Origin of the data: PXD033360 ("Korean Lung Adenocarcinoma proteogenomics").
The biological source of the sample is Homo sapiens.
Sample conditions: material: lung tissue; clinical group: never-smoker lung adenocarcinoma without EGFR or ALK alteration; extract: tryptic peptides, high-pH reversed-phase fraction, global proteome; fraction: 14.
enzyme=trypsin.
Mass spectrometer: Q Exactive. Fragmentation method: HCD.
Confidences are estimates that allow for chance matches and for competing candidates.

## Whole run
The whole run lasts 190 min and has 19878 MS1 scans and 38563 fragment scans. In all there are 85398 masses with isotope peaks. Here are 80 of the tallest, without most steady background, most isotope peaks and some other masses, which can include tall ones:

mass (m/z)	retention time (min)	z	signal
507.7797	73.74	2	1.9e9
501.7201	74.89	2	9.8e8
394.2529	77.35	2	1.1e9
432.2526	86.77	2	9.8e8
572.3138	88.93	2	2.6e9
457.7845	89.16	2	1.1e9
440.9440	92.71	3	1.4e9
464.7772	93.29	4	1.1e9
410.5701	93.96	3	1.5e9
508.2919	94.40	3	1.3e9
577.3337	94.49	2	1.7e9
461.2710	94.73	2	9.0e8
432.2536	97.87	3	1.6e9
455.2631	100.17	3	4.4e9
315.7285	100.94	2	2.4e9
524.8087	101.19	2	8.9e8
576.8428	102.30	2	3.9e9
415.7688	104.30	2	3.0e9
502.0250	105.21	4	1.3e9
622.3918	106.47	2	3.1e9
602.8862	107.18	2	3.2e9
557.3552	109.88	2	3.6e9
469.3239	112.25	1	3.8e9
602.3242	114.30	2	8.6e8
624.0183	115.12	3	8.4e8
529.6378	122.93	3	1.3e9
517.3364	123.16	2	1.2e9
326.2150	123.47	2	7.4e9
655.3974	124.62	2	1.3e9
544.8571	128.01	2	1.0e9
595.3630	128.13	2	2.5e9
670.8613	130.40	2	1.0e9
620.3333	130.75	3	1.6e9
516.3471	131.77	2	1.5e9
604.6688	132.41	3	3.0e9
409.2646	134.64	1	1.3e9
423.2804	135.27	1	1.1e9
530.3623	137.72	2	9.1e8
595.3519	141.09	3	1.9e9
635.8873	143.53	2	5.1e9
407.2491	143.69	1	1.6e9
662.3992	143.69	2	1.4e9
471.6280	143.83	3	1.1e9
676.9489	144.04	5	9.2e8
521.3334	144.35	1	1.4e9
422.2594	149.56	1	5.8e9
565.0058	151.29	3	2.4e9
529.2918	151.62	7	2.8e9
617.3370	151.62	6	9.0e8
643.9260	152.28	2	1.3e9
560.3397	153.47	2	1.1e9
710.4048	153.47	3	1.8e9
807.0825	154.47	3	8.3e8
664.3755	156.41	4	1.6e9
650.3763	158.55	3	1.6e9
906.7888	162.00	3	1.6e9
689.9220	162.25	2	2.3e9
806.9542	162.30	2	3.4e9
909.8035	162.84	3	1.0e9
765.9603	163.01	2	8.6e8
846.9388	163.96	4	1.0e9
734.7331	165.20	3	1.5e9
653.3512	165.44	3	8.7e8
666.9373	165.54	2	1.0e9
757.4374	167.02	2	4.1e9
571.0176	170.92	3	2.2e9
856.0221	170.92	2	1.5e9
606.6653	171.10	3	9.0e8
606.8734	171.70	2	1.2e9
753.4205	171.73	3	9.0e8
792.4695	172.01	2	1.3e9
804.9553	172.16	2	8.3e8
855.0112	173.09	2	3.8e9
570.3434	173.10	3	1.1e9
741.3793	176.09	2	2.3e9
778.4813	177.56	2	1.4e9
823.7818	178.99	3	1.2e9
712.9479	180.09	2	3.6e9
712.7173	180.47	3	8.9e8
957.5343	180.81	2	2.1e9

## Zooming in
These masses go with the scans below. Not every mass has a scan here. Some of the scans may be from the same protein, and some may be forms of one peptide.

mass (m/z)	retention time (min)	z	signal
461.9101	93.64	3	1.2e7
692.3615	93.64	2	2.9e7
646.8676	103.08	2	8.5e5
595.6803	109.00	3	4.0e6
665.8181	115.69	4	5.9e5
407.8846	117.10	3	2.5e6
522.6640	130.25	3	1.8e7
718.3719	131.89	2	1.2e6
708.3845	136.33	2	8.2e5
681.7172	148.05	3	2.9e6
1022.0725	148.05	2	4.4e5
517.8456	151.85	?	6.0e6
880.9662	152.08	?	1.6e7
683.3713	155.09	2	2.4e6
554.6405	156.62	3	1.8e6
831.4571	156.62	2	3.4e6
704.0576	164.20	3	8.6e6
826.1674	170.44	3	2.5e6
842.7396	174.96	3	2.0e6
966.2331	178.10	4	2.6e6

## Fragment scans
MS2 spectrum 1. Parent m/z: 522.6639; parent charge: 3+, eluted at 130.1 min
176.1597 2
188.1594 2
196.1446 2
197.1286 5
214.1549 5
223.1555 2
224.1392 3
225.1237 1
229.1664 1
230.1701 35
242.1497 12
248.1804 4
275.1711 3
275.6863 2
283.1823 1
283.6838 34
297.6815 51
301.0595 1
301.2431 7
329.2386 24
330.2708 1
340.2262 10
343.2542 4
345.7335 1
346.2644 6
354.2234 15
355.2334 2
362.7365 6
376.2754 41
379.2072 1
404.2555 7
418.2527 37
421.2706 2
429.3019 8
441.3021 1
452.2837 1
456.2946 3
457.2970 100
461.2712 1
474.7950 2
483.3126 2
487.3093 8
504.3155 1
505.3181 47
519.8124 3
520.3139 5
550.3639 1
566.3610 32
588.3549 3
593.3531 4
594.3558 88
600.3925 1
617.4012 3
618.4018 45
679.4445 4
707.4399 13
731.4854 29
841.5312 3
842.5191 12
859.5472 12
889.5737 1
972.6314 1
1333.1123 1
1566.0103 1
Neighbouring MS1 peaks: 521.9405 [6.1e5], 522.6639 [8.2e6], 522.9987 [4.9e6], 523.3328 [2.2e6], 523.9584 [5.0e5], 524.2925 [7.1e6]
Likeliest peptide: (+229.16)-VQHIQLLQ(+0.98)K(+229.16), probability 99%
Peak labels: IQ-CO internal = 214.1549, whole tag = 230.1701, IQ internal = 242.1497, b3++ = 297.6815, a1 = 301.2431, b1 = 329.2386, b4++ = 354.2234, IQL internal = 355.2334, y1 = 376.2754, QHI internal = 379.2072, b5++ = 418.2527, a2 = 429.3019, b2 = 457.2970, b6++ = 474.7950, y2-H2O = 487.3093, y2 = 505.3181, a3 = 566.3610, b3 = 594.3558, y3-H2O = 600.3925, y3 = 618.4018, a4 = 679.4445, b4 = 707.4399, y4 = 731.4854, y5-NH3 = 842.5191, y5 = 859.5472, y6 = 972.6314

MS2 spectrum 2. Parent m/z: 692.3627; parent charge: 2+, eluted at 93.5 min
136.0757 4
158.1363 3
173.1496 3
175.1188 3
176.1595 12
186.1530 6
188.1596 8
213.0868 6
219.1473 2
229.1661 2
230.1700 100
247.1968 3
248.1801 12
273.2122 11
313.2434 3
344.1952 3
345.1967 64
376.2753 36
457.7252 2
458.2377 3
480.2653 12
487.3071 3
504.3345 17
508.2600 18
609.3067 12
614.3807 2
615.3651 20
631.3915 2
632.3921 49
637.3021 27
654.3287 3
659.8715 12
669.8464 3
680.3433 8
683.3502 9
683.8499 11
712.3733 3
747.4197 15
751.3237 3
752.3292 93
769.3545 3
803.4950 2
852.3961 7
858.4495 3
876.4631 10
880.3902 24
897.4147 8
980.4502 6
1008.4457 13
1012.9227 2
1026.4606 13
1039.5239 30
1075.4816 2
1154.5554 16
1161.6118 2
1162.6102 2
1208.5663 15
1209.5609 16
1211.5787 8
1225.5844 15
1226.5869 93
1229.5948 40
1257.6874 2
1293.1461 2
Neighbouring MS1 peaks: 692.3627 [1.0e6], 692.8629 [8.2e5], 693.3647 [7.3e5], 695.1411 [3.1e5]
Likeliest peptide: (+229.16)-DYEDQQK(+229.16), probability 99%
Peak labels: imm Y = 136.0757, whole tag = 230.1700, b1 = 345.1967, y1 = 376.2753, a2 = 480.2653, y2-NH3 = 487.3071, y2 = 504.3345, b2 = 508.2600, a3 = 609.3067, y3-H2O = 614.3807, y3-NH3 = 615.3651, y3 = 632.3921, b3 = 637.3021, parent-H2O++ = 683.3502, parent-NH3++ = 683.8499, y4 = 747.4197, b4 = 752.3292, a5 = 852.3961, y5-H2O = 858.4495, y5 = 876.4631, b5 = 880.3902, a6 = 980.4502, b6 = 1008.4457, y6 = 1039.5239

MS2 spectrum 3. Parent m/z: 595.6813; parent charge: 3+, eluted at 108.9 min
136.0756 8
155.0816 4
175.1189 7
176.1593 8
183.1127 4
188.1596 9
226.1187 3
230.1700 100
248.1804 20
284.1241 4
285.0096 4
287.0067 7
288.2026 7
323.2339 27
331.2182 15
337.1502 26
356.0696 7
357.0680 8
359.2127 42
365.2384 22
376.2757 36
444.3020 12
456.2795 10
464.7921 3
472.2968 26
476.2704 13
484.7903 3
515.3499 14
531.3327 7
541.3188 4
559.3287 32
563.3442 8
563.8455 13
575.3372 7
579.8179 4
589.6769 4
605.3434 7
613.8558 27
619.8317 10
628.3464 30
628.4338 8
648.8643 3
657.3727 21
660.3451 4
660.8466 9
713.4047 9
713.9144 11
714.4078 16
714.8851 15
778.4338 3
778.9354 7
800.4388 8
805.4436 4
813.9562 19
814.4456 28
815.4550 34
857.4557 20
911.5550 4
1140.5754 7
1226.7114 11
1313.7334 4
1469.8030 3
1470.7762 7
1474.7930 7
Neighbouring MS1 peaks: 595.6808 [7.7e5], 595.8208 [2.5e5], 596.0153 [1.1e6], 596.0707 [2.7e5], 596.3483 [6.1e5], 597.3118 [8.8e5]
Likeliest peptide: (+229.16)-EISPGSGPGEIRK(+229.16), probability 99%
Peak labels: PG internal = 155.0816, whole tag = 230.1700, PGE internal = 284.1241, y3++ = 323.2339, a1 = 331.2182, b1 = 359.2127, y1 = 376.2757, a2 = 444.3020, y6-NH3++ = 456.2795, y6++ = 464.7921, b2 = 472.2968, y7-NH3++ = 484.7903, y2-NH3 = 515.3499, a3 = 531.3327, b3-H2O = 541.3188, b3 = 559.3287, parent-H2O+++ = 589.6769, y10-NH3++ = 605.3434, y10++ = 613.8558, y3-NH3 = 628.4338, y11-NH3++ = 648.8643, y11++ = 657.3727, b5 = 713.4047, y12++ = 713.9144, b6 = 800.4388, b7 = 857.4557, y6-NH3 = 911.5550, b10 = 1140.5754, y10 = 1226.7114, y11 = 1313.7334

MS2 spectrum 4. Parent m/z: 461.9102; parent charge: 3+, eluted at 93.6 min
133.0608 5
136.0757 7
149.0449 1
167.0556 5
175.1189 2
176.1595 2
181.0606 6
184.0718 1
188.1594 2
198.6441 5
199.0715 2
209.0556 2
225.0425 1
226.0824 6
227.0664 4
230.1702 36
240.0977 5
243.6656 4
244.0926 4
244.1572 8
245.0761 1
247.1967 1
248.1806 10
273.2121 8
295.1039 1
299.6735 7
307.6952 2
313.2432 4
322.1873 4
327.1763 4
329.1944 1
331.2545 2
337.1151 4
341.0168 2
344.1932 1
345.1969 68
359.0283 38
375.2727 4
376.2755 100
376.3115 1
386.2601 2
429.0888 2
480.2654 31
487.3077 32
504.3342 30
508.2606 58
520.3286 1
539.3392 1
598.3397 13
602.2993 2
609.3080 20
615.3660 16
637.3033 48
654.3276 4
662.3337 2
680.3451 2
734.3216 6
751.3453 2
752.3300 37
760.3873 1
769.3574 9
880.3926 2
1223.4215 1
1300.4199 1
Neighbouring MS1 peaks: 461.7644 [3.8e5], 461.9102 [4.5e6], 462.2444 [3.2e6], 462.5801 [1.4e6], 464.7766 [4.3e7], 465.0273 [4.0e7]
Same neutral mass as scan 2, at another charge and at about the same time. Recurring here: scan 2's b1, b2, b3, b4, b5, y1 and y2.
Likeliest peptide: (+229.16)-DYEDQQK(+229.16), probability 98%
Peak labels: imm Y = 136.0757, ED-H2O internal = 227.0664, whole tag = 230.1702, DQ internal = 244.0926, y2-NH3++ = 244.1572, ED internal = 245.0761, b1 = 345.1969, y1 = 376.2755, a2 = 480.2654, y2-NH3 = 487.3077, y2 = 504.3342, b2 = 508.2606, a3 = 609.3080, y3-NH3 = 615.3660, b3 = 637.3033, b4-H2O = 734.3216, b4 = 752.3300, b5 = 880.3926

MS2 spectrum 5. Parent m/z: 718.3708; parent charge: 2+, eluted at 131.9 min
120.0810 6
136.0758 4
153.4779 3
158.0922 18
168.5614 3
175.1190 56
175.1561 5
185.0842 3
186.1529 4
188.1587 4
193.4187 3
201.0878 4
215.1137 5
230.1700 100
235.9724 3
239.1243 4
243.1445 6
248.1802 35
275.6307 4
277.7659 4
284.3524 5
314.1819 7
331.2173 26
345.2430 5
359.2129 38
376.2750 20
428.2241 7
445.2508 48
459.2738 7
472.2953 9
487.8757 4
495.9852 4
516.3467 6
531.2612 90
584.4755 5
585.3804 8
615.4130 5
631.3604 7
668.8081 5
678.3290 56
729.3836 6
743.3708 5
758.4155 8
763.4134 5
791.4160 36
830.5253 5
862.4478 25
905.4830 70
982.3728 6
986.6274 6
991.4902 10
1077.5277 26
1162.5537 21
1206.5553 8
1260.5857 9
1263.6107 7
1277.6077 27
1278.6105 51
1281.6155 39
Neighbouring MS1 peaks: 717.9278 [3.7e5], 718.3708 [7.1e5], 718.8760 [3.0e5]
Likeliest peptide: (+229.16)-EGDFLAEGGGVR, probability 99%
Peak labels: imm F = 120.0810, y1-NH3 = 158.0922, y1 = 175.1190, AE internal = 201.0878, whole tag = 230.1700, y3-NH3 = 314.1819, a1 = 331.2173, b1 = 359.2129, y5-NH3 = 428.2241, y5 = 445.2508, b3 = 531.2612, b4 = 678.3290, y8 = 758.4155, a5 = 763.4134, b5 = 791.4160, b6 = 862.4478, y9 = 905.4830, b7 = 991.4902, y11 = 1077.5277, b10 = 1162.5537

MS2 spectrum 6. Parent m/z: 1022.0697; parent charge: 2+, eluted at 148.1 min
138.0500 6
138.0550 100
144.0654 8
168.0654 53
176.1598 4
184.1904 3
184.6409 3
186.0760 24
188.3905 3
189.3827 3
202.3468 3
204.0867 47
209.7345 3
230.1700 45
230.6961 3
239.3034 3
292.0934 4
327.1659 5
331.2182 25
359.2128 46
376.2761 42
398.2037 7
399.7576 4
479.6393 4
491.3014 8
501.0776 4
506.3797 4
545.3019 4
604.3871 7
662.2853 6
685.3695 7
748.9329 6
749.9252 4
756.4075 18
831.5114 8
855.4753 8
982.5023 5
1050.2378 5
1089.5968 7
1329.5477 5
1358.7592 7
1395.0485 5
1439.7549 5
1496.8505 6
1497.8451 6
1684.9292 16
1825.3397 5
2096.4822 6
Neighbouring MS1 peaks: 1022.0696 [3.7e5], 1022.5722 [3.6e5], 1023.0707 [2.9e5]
Likeliest peptide: (+229.16)-EPTQAVVEEQVLDK(+229.16), probability 99%
Peak labels: whole tag = 230.1700, PTQ internal = 327.1659, a1 = 331.2182, b1 = 359.2128, y1 = 376.2761, PTQA internal = 398.2037, y2 = 491.3014, y7++ = 545.3019, y3 = 604.3871, b4 = 685.3695, b5 = 756.4075, y5 = 831.5114, b6 = 855.4753, y7 = 1089.5968, y10 = 1358.7592, b11 = 1439.7549, y13 = 1684.9292

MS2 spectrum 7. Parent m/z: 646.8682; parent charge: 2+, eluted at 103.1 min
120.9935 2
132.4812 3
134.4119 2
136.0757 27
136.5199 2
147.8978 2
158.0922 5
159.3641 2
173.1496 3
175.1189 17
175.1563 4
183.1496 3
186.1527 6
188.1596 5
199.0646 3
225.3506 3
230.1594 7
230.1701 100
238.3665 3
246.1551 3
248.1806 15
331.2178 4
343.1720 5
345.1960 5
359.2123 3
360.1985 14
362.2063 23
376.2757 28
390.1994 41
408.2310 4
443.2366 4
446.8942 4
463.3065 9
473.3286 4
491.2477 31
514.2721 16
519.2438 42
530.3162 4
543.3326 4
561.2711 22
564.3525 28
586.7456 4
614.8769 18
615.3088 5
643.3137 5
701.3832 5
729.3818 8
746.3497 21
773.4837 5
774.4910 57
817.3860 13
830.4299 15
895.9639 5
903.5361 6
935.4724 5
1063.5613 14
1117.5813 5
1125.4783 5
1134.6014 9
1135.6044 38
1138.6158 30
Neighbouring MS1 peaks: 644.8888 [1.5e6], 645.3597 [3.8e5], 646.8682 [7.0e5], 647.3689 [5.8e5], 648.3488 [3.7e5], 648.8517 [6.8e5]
Likeliest peptide: (+229.16)-C(+57.02)EPITSK(+229.16), probability 95%
Peak labels: whole tag = 230.1701, a1 = 362.2063, y1 = 376.2757, b1 = 390.1994, y2 = 463.3065, a2 = 491.2477, b2 = 519.2438, y3 = 564.3525, a4 = 701.3832, b4 = 729.3818, y5 = 774.4910, b5 = 830.4299, y6 = 903.5361

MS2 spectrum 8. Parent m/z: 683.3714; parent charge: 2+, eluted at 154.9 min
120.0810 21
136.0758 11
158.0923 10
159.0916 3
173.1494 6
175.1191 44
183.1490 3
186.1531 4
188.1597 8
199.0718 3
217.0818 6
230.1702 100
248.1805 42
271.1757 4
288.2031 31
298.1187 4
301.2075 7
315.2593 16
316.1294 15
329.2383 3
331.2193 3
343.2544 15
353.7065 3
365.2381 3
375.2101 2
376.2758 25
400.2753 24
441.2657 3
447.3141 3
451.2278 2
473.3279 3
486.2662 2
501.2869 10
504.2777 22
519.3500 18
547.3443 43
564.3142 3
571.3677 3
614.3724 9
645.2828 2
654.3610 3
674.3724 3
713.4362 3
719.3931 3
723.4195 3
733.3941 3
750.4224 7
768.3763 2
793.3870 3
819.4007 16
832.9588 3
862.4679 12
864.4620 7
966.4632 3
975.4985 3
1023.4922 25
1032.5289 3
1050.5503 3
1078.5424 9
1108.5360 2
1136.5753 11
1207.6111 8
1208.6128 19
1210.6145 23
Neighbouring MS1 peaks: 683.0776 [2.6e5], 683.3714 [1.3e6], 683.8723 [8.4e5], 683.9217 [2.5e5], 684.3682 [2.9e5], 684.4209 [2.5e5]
Likeliest peptide: unassigned

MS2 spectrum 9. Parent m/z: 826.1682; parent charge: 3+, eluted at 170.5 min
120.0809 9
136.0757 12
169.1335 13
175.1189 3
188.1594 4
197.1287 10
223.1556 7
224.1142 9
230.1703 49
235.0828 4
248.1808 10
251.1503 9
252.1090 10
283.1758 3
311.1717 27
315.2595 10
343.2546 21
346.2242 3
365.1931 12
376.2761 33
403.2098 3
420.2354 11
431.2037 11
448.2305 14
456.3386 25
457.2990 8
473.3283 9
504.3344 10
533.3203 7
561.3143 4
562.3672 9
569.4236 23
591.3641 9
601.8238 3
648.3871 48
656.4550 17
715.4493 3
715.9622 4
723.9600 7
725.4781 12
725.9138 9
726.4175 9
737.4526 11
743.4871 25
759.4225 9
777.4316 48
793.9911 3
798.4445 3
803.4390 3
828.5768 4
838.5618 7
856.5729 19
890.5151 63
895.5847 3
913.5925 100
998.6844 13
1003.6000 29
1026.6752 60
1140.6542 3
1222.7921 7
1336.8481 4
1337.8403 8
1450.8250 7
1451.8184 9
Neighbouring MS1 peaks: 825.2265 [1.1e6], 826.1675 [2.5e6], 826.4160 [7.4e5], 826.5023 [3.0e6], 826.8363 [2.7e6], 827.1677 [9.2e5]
Likeliest peptide: (+229.16)-LLLSSLGIPVNHLIEGSQK(+229.16), probability 99%
Peak labels: PV-CO internal = 169.1335, PV internal = 197.1287, HL-CO internal = 223.1556, NH-CO internal = 224.1142, whole tag = 230.1703, HL internal = 251.1503, NH internal = 252.1090, PVN internal = 311.1717, a1 = 315.2595, b1 = 343.2546, NHL internal = 365.1931, y1 = 376.2761, PVNH internal = 448.2305, b2 = 456.3386, y2 = 504.3344, PVNHL internal = 561.3143, b3 = 569.4236, y3 = 591.3641, y4 = 648.3871, b4 = 656.4550, b5-H2O = 725.4781, y11++ = 725.9138, y11++ 13C = 726.4175, b12++ = 737.4526, b5 = 743.4871, y5-H2O = 759.4225, y5 = 777.4316, b13++ = 793.9911, a6 = 828.5768, b6-H2O = 838.5618, b6 = 856.5729, y6 = 890.5151, b7-H2O = 895.5847, b7 = 913.5925, a8 = 998.6844, y7 = 1003.6000, b8 = 1026.6752, y8 = 1140.6542, b10 = 1222.7921, b11 = 1336.8481, y11 = 1450.8250, y11 13C = 1451.8184

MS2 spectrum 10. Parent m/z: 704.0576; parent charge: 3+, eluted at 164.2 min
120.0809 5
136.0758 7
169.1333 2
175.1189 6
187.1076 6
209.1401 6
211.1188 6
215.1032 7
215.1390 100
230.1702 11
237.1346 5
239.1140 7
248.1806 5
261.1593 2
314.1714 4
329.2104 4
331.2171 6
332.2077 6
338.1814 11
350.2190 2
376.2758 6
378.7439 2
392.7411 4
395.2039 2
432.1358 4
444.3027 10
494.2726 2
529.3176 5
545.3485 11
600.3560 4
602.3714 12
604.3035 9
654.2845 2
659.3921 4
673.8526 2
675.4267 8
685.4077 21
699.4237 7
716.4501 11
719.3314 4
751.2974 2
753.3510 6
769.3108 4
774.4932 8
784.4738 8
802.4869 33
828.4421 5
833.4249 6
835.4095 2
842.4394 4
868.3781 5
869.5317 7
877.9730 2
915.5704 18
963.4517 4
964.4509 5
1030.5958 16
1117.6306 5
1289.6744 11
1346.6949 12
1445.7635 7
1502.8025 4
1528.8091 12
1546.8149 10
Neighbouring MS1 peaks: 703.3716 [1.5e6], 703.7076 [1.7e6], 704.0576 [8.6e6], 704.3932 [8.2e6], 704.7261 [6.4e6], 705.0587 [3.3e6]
Likeliest peptide: (+229.16)-TLTGTVIDSGDGVTHVIPV, probability 99%
Peak labels: HV-CO internal = 209.1401, TH-CO internal = 211.1188, y2 = 215.1390, whole tag = 230.1702, HV internal = 237.1346, TH internal = 239.1140, b1 = 331.2171, VTH internal = 338.1814, HVI internal = 350.2190, GVTH internal = 395.2039, b2 = 444.3027, b3 = 545.3485, b4 = 602.3714, b5-H2O = 685.4077, a6 = 774.4932, b6-H2O = 784.4738, b6 = 802.4869, b15++ = 842.4394, b7 = 915.5704, b8 = 1030.5958, b9 = 1117.6306, b11 = 1289.6744, b12 = 1346.6949, b13 = 1445.7635, b14-H2O = 1528.8091, b14 = 1546.8149

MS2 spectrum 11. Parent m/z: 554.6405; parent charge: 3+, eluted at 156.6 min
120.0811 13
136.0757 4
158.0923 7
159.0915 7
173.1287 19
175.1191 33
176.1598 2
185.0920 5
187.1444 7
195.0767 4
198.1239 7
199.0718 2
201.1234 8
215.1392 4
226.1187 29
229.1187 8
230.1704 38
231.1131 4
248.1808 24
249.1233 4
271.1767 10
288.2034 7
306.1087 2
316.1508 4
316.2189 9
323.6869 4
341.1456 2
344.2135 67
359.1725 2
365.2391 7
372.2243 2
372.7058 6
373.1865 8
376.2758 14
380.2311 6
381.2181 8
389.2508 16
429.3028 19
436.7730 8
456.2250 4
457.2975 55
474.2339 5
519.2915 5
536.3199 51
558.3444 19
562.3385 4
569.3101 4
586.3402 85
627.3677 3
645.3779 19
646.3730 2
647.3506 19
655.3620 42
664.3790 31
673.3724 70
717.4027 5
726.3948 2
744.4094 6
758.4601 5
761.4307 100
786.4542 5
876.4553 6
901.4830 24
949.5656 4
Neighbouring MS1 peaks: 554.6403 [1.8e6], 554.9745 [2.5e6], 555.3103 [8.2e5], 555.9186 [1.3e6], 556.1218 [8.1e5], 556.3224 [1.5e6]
Likeliest peptide: (+229.16)-NLESIDPQFTIR, probability 99%
Peak labels: imm F = 120.0811, y1-NH3 = 158.0923, SI-CO internal = 173.1287, y1 = 175.1191, TI-CO internal = 187.1444, PQ-CO internal = 198.1239, SI internal = 201.1234, TI internal = 215.1392, PQ internal = 226.1187, ID internal = 229.1187, whole tag = 230.1704, FT-H2O internal = 231.1131, FT internal = 249.1233, y2-NH3 = 271.1767, y2 = 288.2034, SID internal = 316.1508, a1 = 316.2189, y5-H2O++ = 323.6869, DPQ internal = 341.1456, b1 = 344.2135, y3-NH3 = 372.2243, y6-NH3++ = 372.7058, PQF internal = 373.1865, y6++ = 381.2181, y3 = 389.2508, a2 = 429.3028, b2 = 457.2975, PQFT internal = 474.2339, y4-NH3 = 519.2915, y4 = 536.3199, a3 = 558.3444, b3-NH3 = 569.3101, b3 = 586.3402, a4 = 645.3779, y5-H2O = 646.3730, y5-NH3 = 647.3506, b4-H2O = 655.3620, y5 = 664.3790, b4 = 673.3724, y6-NH3 = 744.4094, a5 = 758.4601, y6 = 761.4307, b5 = 786.4542, y7 = 876.4553, b6 = 901.4830

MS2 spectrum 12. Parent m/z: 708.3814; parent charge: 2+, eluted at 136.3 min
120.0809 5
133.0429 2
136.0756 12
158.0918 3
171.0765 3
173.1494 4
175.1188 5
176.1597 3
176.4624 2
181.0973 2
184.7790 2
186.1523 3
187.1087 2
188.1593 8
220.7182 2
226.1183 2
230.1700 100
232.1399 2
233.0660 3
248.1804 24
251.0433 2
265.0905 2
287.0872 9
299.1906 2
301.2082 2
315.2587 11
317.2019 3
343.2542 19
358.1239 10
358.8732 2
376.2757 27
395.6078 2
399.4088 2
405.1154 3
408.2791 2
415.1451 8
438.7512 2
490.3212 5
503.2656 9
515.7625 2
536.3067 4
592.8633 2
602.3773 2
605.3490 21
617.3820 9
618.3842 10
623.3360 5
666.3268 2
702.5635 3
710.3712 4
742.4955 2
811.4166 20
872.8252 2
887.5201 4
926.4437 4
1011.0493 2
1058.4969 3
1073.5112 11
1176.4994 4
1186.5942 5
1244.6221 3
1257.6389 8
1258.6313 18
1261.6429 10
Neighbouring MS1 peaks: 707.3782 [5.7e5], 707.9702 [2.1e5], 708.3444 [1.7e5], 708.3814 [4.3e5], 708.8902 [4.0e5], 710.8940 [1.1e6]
Likeliest peptide: (+229.16)-LFDTSSC(+57.02)K(+229.16), probability 99%
Peak labels: imm F = 120.0809, imm C(cam) = 133.0429, whole tag = 230.1700, a1 = 315.2587, b1 = 343.2542, y1 = 376.2757, b2 = 490.3212, y2 = 536.3067, b3 = 605.3490, y3 = 623.3360, y4 = 710.3712, y5 = 811.4166, y6 = 926.4437, y7 = 1073.5112

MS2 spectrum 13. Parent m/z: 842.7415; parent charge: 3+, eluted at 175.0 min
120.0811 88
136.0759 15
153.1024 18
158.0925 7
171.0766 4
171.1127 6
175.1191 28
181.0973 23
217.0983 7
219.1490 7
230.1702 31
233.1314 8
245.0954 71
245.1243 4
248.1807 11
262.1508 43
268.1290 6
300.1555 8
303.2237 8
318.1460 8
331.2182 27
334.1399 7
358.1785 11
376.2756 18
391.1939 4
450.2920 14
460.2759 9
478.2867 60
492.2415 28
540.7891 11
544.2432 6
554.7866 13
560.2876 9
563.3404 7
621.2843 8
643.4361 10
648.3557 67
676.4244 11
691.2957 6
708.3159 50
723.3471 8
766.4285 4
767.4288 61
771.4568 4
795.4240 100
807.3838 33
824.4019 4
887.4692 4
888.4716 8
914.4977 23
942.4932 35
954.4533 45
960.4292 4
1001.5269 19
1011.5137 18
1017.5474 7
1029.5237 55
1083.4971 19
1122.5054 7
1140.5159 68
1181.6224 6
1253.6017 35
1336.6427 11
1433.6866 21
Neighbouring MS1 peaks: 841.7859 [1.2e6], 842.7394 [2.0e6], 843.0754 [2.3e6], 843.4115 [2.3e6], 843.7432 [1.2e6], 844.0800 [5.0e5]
Likeliest peptide: (+229.16)-TFP(+15.99)GFFSPM(+15.99)LGEFVSETESR, probability 55%; else (+229.16)-TFP(+15.99)GFFSP(+15.99)MLGEFVSETESR, probability 15%
The peaks do not settle the modification site.
Peak labels, assuming the first: imm F = 120.0811, y1-NH3 = 158.0925, P(+15.99)G internal = 171.0766, LG internal = 171.1127, y1 = 175.1191, whole tag = 230.1702, PM(+15.99) internal = 245.0954, y2-NH3 = 245.1243, y2 = 262.1508, LGE internal = 300.1555, a1 = 303.2237, FP(+15.99)G internal = 318.1460, b1 = 331.2182, GEF internal = 334.1399, PM(+15.99)L internal = 358.1785, y3 = 391.1939, a2 = 450.2920, b2-H2O = 460.2759, b2 = 478.2867, y4 = 492.2415, PM(+15.99)LGE internal = 544.2432, a3 = 563.3404, y5 = 621.2843, b4 = 648.3557, y6-NH3 = 691.2957, y6 = 708.3159, a5 = 767.4288, b5 = 795.4240, y7 = 807.3838, a6 = 914.4977, b6 = 942.4932, y8 = 954.4533, a7 = 1001.5269, b7-H2O = 1011.5137, b7 = 1029.5237, y9 = 1083.4971, y10-H2O = 1122.5054, y10 = 1140.5159, y11 = 1253.6017, y12-CH4SO = 1336.6427, y13-CH4SO = 1433.6866

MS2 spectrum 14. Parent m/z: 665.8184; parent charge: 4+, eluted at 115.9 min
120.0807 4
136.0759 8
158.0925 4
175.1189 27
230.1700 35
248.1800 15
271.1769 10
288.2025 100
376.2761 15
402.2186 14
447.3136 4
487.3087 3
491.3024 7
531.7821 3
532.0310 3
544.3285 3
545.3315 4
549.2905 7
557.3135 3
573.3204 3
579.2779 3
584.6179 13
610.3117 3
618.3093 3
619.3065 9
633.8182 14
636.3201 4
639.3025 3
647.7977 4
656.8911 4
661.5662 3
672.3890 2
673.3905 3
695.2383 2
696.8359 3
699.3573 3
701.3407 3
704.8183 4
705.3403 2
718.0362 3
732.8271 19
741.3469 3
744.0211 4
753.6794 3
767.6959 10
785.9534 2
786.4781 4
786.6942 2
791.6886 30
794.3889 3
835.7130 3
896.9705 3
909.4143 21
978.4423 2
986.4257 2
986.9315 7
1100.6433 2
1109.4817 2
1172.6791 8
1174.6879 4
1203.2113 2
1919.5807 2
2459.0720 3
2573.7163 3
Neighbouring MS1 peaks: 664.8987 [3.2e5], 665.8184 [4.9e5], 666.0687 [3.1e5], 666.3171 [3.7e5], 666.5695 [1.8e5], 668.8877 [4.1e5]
Likeliest peptide: (+229.16)-GDFSSAN(+0.98)NRDNTYNRVSEDLR, probability 95%
Peak labels: imm F = 120.0807, imm Y = 136.0759, y1-NH3 = 158.0925, y1 = 175.1189, whole tag = 230.1700, y2-NH3 = 271.1769, y2 = 288.2025, b2 = 402.2186, b3 = 549.2905, y14+++ = 584.6179, b4-H2O = 618.3093, y5 = 619.3065, b4 = 636.3201, b10++ = 647.7977, parent-NH3++++ = 661.5662, y6-NH3 = 701.3407, b11++ = 704.8183, b5-H2O = 705.3403, y12++ = 741.3469, y19+++ = 753.6794, b19+++ = 791.6886, b6 = 794.3889, b7 = 909.4143

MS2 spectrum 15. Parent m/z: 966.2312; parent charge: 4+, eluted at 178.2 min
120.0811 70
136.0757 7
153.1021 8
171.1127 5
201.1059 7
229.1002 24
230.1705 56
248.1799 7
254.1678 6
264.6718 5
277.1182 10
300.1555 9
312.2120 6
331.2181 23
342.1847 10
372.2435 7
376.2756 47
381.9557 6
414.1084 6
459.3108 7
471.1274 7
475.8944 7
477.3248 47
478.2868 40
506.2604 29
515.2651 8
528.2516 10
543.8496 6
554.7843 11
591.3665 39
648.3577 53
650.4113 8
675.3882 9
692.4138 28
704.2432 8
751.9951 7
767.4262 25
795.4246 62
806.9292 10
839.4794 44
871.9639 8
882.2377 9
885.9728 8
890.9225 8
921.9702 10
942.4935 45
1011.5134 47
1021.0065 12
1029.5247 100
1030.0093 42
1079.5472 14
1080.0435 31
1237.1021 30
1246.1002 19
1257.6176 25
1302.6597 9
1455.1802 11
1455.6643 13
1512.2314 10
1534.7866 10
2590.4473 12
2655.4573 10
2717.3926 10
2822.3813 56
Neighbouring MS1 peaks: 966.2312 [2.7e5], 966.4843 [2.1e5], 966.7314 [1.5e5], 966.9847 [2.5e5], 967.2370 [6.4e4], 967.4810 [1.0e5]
Likeliest peptide: (+229.16)-TFP(+15.99)GFFSPMLGEFVSETESRGSESGIFTNTK(+229.16) as its M+1 isotope, probability 99%
Peak labels: imm F = 120.0811, LG internal = 171.1127, PM-CO internal = 201.1059, PM internal = 229.1002, whole tag = 230.1705, EF internal = 277.1182, LGE internal = 300.1555, b1 = 331.2181, PML internal = 342.1847, y1 = 376.2756, y2-H2O = 459.3108, y2 = 477.3248, b2 = 478.2868, PMLGE internal = 528.2516, y3 = 591.3665, b4 = 648.3577, y4-NH3 = 675.3882, y4 = 692.4138, a5 = 767.4262, b5 = 795.4246, y13++ = 806.9292, y5 = 839.4794, y15++ = 921.9702, b6 = 942.4935, b7-H2O = 1011.5134, y17-H2O++ = 1021.0065, b7 = 1029.5247, y17++ = 1030.0093, y18++ = 1079.5472, y18++ 13C = 1080.0435, y21-H2O++ = 1237.1021, b9 = 1257.6176, y22++ = 1302.6597, b25++ = 1455.1802

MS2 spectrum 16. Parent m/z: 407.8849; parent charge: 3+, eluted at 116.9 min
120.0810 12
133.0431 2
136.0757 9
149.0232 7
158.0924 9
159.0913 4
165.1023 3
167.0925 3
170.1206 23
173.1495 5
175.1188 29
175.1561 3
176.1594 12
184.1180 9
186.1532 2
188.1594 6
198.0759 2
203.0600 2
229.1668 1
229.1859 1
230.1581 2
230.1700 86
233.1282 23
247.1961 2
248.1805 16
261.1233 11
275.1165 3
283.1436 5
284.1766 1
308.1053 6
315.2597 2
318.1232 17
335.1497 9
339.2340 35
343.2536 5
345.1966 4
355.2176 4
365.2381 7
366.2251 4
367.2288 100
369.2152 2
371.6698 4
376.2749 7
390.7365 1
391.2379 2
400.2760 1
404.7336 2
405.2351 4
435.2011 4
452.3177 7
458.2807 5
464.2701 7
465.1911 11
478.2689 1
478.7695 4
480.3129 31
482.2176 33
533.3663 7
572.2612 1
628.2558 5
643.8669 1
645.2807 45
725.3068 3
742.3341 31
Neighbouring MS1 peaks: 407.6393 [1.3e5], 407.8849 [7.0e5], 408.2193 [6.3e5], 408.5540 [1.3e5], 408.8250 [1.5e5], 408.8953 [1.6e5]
Likeliest peptide: (+229.16)-HLPYFC(+57.02)R, probability 99%
Peak labels: imm F = 120.0810, imm C(cam) = 133.0431, imm Y = 136.0757, y1-NH3 = 158.0924, y1 = 175.1188, b1++ = 184.1180, whole tag = 230.1700, PY-CO internal = 233.1282, PY internal = 261.1233, FC(+57.02) internal = 308.1053, y2-NH3 = 318.1232, y2 = 335.1497, a1 = 339.2340, b1 = 367.2288, y5++ = 371.6698, a2 = 452.3177, y3-NH3 = 465.1911, b2 = 480.3129, y3 = 482.2176, y4-NH3 = 628.2558, y4 = 645.2807, y5-NH3 = 725.3068, y5 = 742.3341

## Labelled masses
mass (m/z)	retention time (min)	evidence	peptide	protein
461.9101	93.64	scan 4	(+229.16)-DYEDQQK(+229.16)	FGA
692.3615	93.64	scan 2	(+229.16)-DYEDQQK(+229.16)	FGA
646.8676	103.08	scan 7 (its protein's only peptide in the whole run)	(+229.16)-C(+57.02)EPITSK(+229.16)	XPO7 (rests on one peptide)
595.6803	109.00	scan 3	(+229.16)-EISPGSGPGEIRK(+229.16)	EPB41L2
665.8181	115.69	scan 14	(+229.16)-GDFSSAN(+0.98)NRDNTYNRVSEDLR	FGA
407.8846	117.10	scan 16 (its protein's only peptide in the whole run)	(+229.16)-HLPYFC(+57.02)R	RFK (rests on one peptide)
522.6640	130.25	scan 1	(+229.16)-VQHIQLLQ(+0.98)K(+229.16)	FGA
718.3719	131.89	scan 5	(+229.16)-EGDFLAEGGGVR	FGA
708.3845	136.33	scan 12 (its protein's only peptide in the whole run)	(+229.16)-LFDTSSC(+57.02)K(+229.16)	TLR3 (rests on one peptide)
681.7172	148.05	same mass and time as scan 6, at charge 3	(+229.16)-EPTQAVVEEQVLDK(+229.16)	EPB41L2
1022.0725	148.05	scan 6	(+229.16)-EPTQAVVEEQVLDK(+229.16)	EPB41L2
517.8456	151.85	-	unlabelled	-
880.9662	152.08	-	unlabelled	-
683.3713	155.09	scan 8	unlabelled	-
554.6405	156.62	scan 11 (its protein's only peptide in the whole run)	(+229.16)-NLESIDPQFTIR	LRCH1 (rests on one peptide)
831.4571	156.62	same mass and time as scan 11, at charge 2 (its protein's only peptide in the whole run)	(+229.16)-NLESIDPQFTIR	LRCH1 (rests on one peptide)
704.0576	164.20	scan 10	(+229.16)-TLTGTVIDSGDGVTHVIPV	ACTR3
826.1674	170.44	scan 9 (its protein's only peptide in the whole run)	(+229.16)-LLLSSLGIPVNHLIEGSQK(+229.16)	SCGB3A1 (rests on one peptide)
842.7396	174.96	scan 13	(+229.16)-TFP(+15.99)GFFSPM(+15.99)LGEFVSETESR (uncertain)	FGA, if the peptide is right
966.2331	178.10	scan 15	(+229.16)-TFP(+15.99)GFFSPMLGEFVSETESRGSESGIFTNTK(+229.16) as its M+1 isotope	FGA

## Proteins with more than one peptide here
- Scans 1, 2, 4, 5, 14 and 15: 5 peptides of Fibrinogen alpha chain (FGA, P02671). These scans cover residues 24-35, 115-135, 149-157, 196-202 and 528-558 of its 866 residues. Scan 13 may belong here too.
- Scans 3 and 6: 2 peptides of Band 4.1-like protein 2 (EPB41L2, O43491). These scans cover residues 101-114 and 713-725 of its 1005 residues.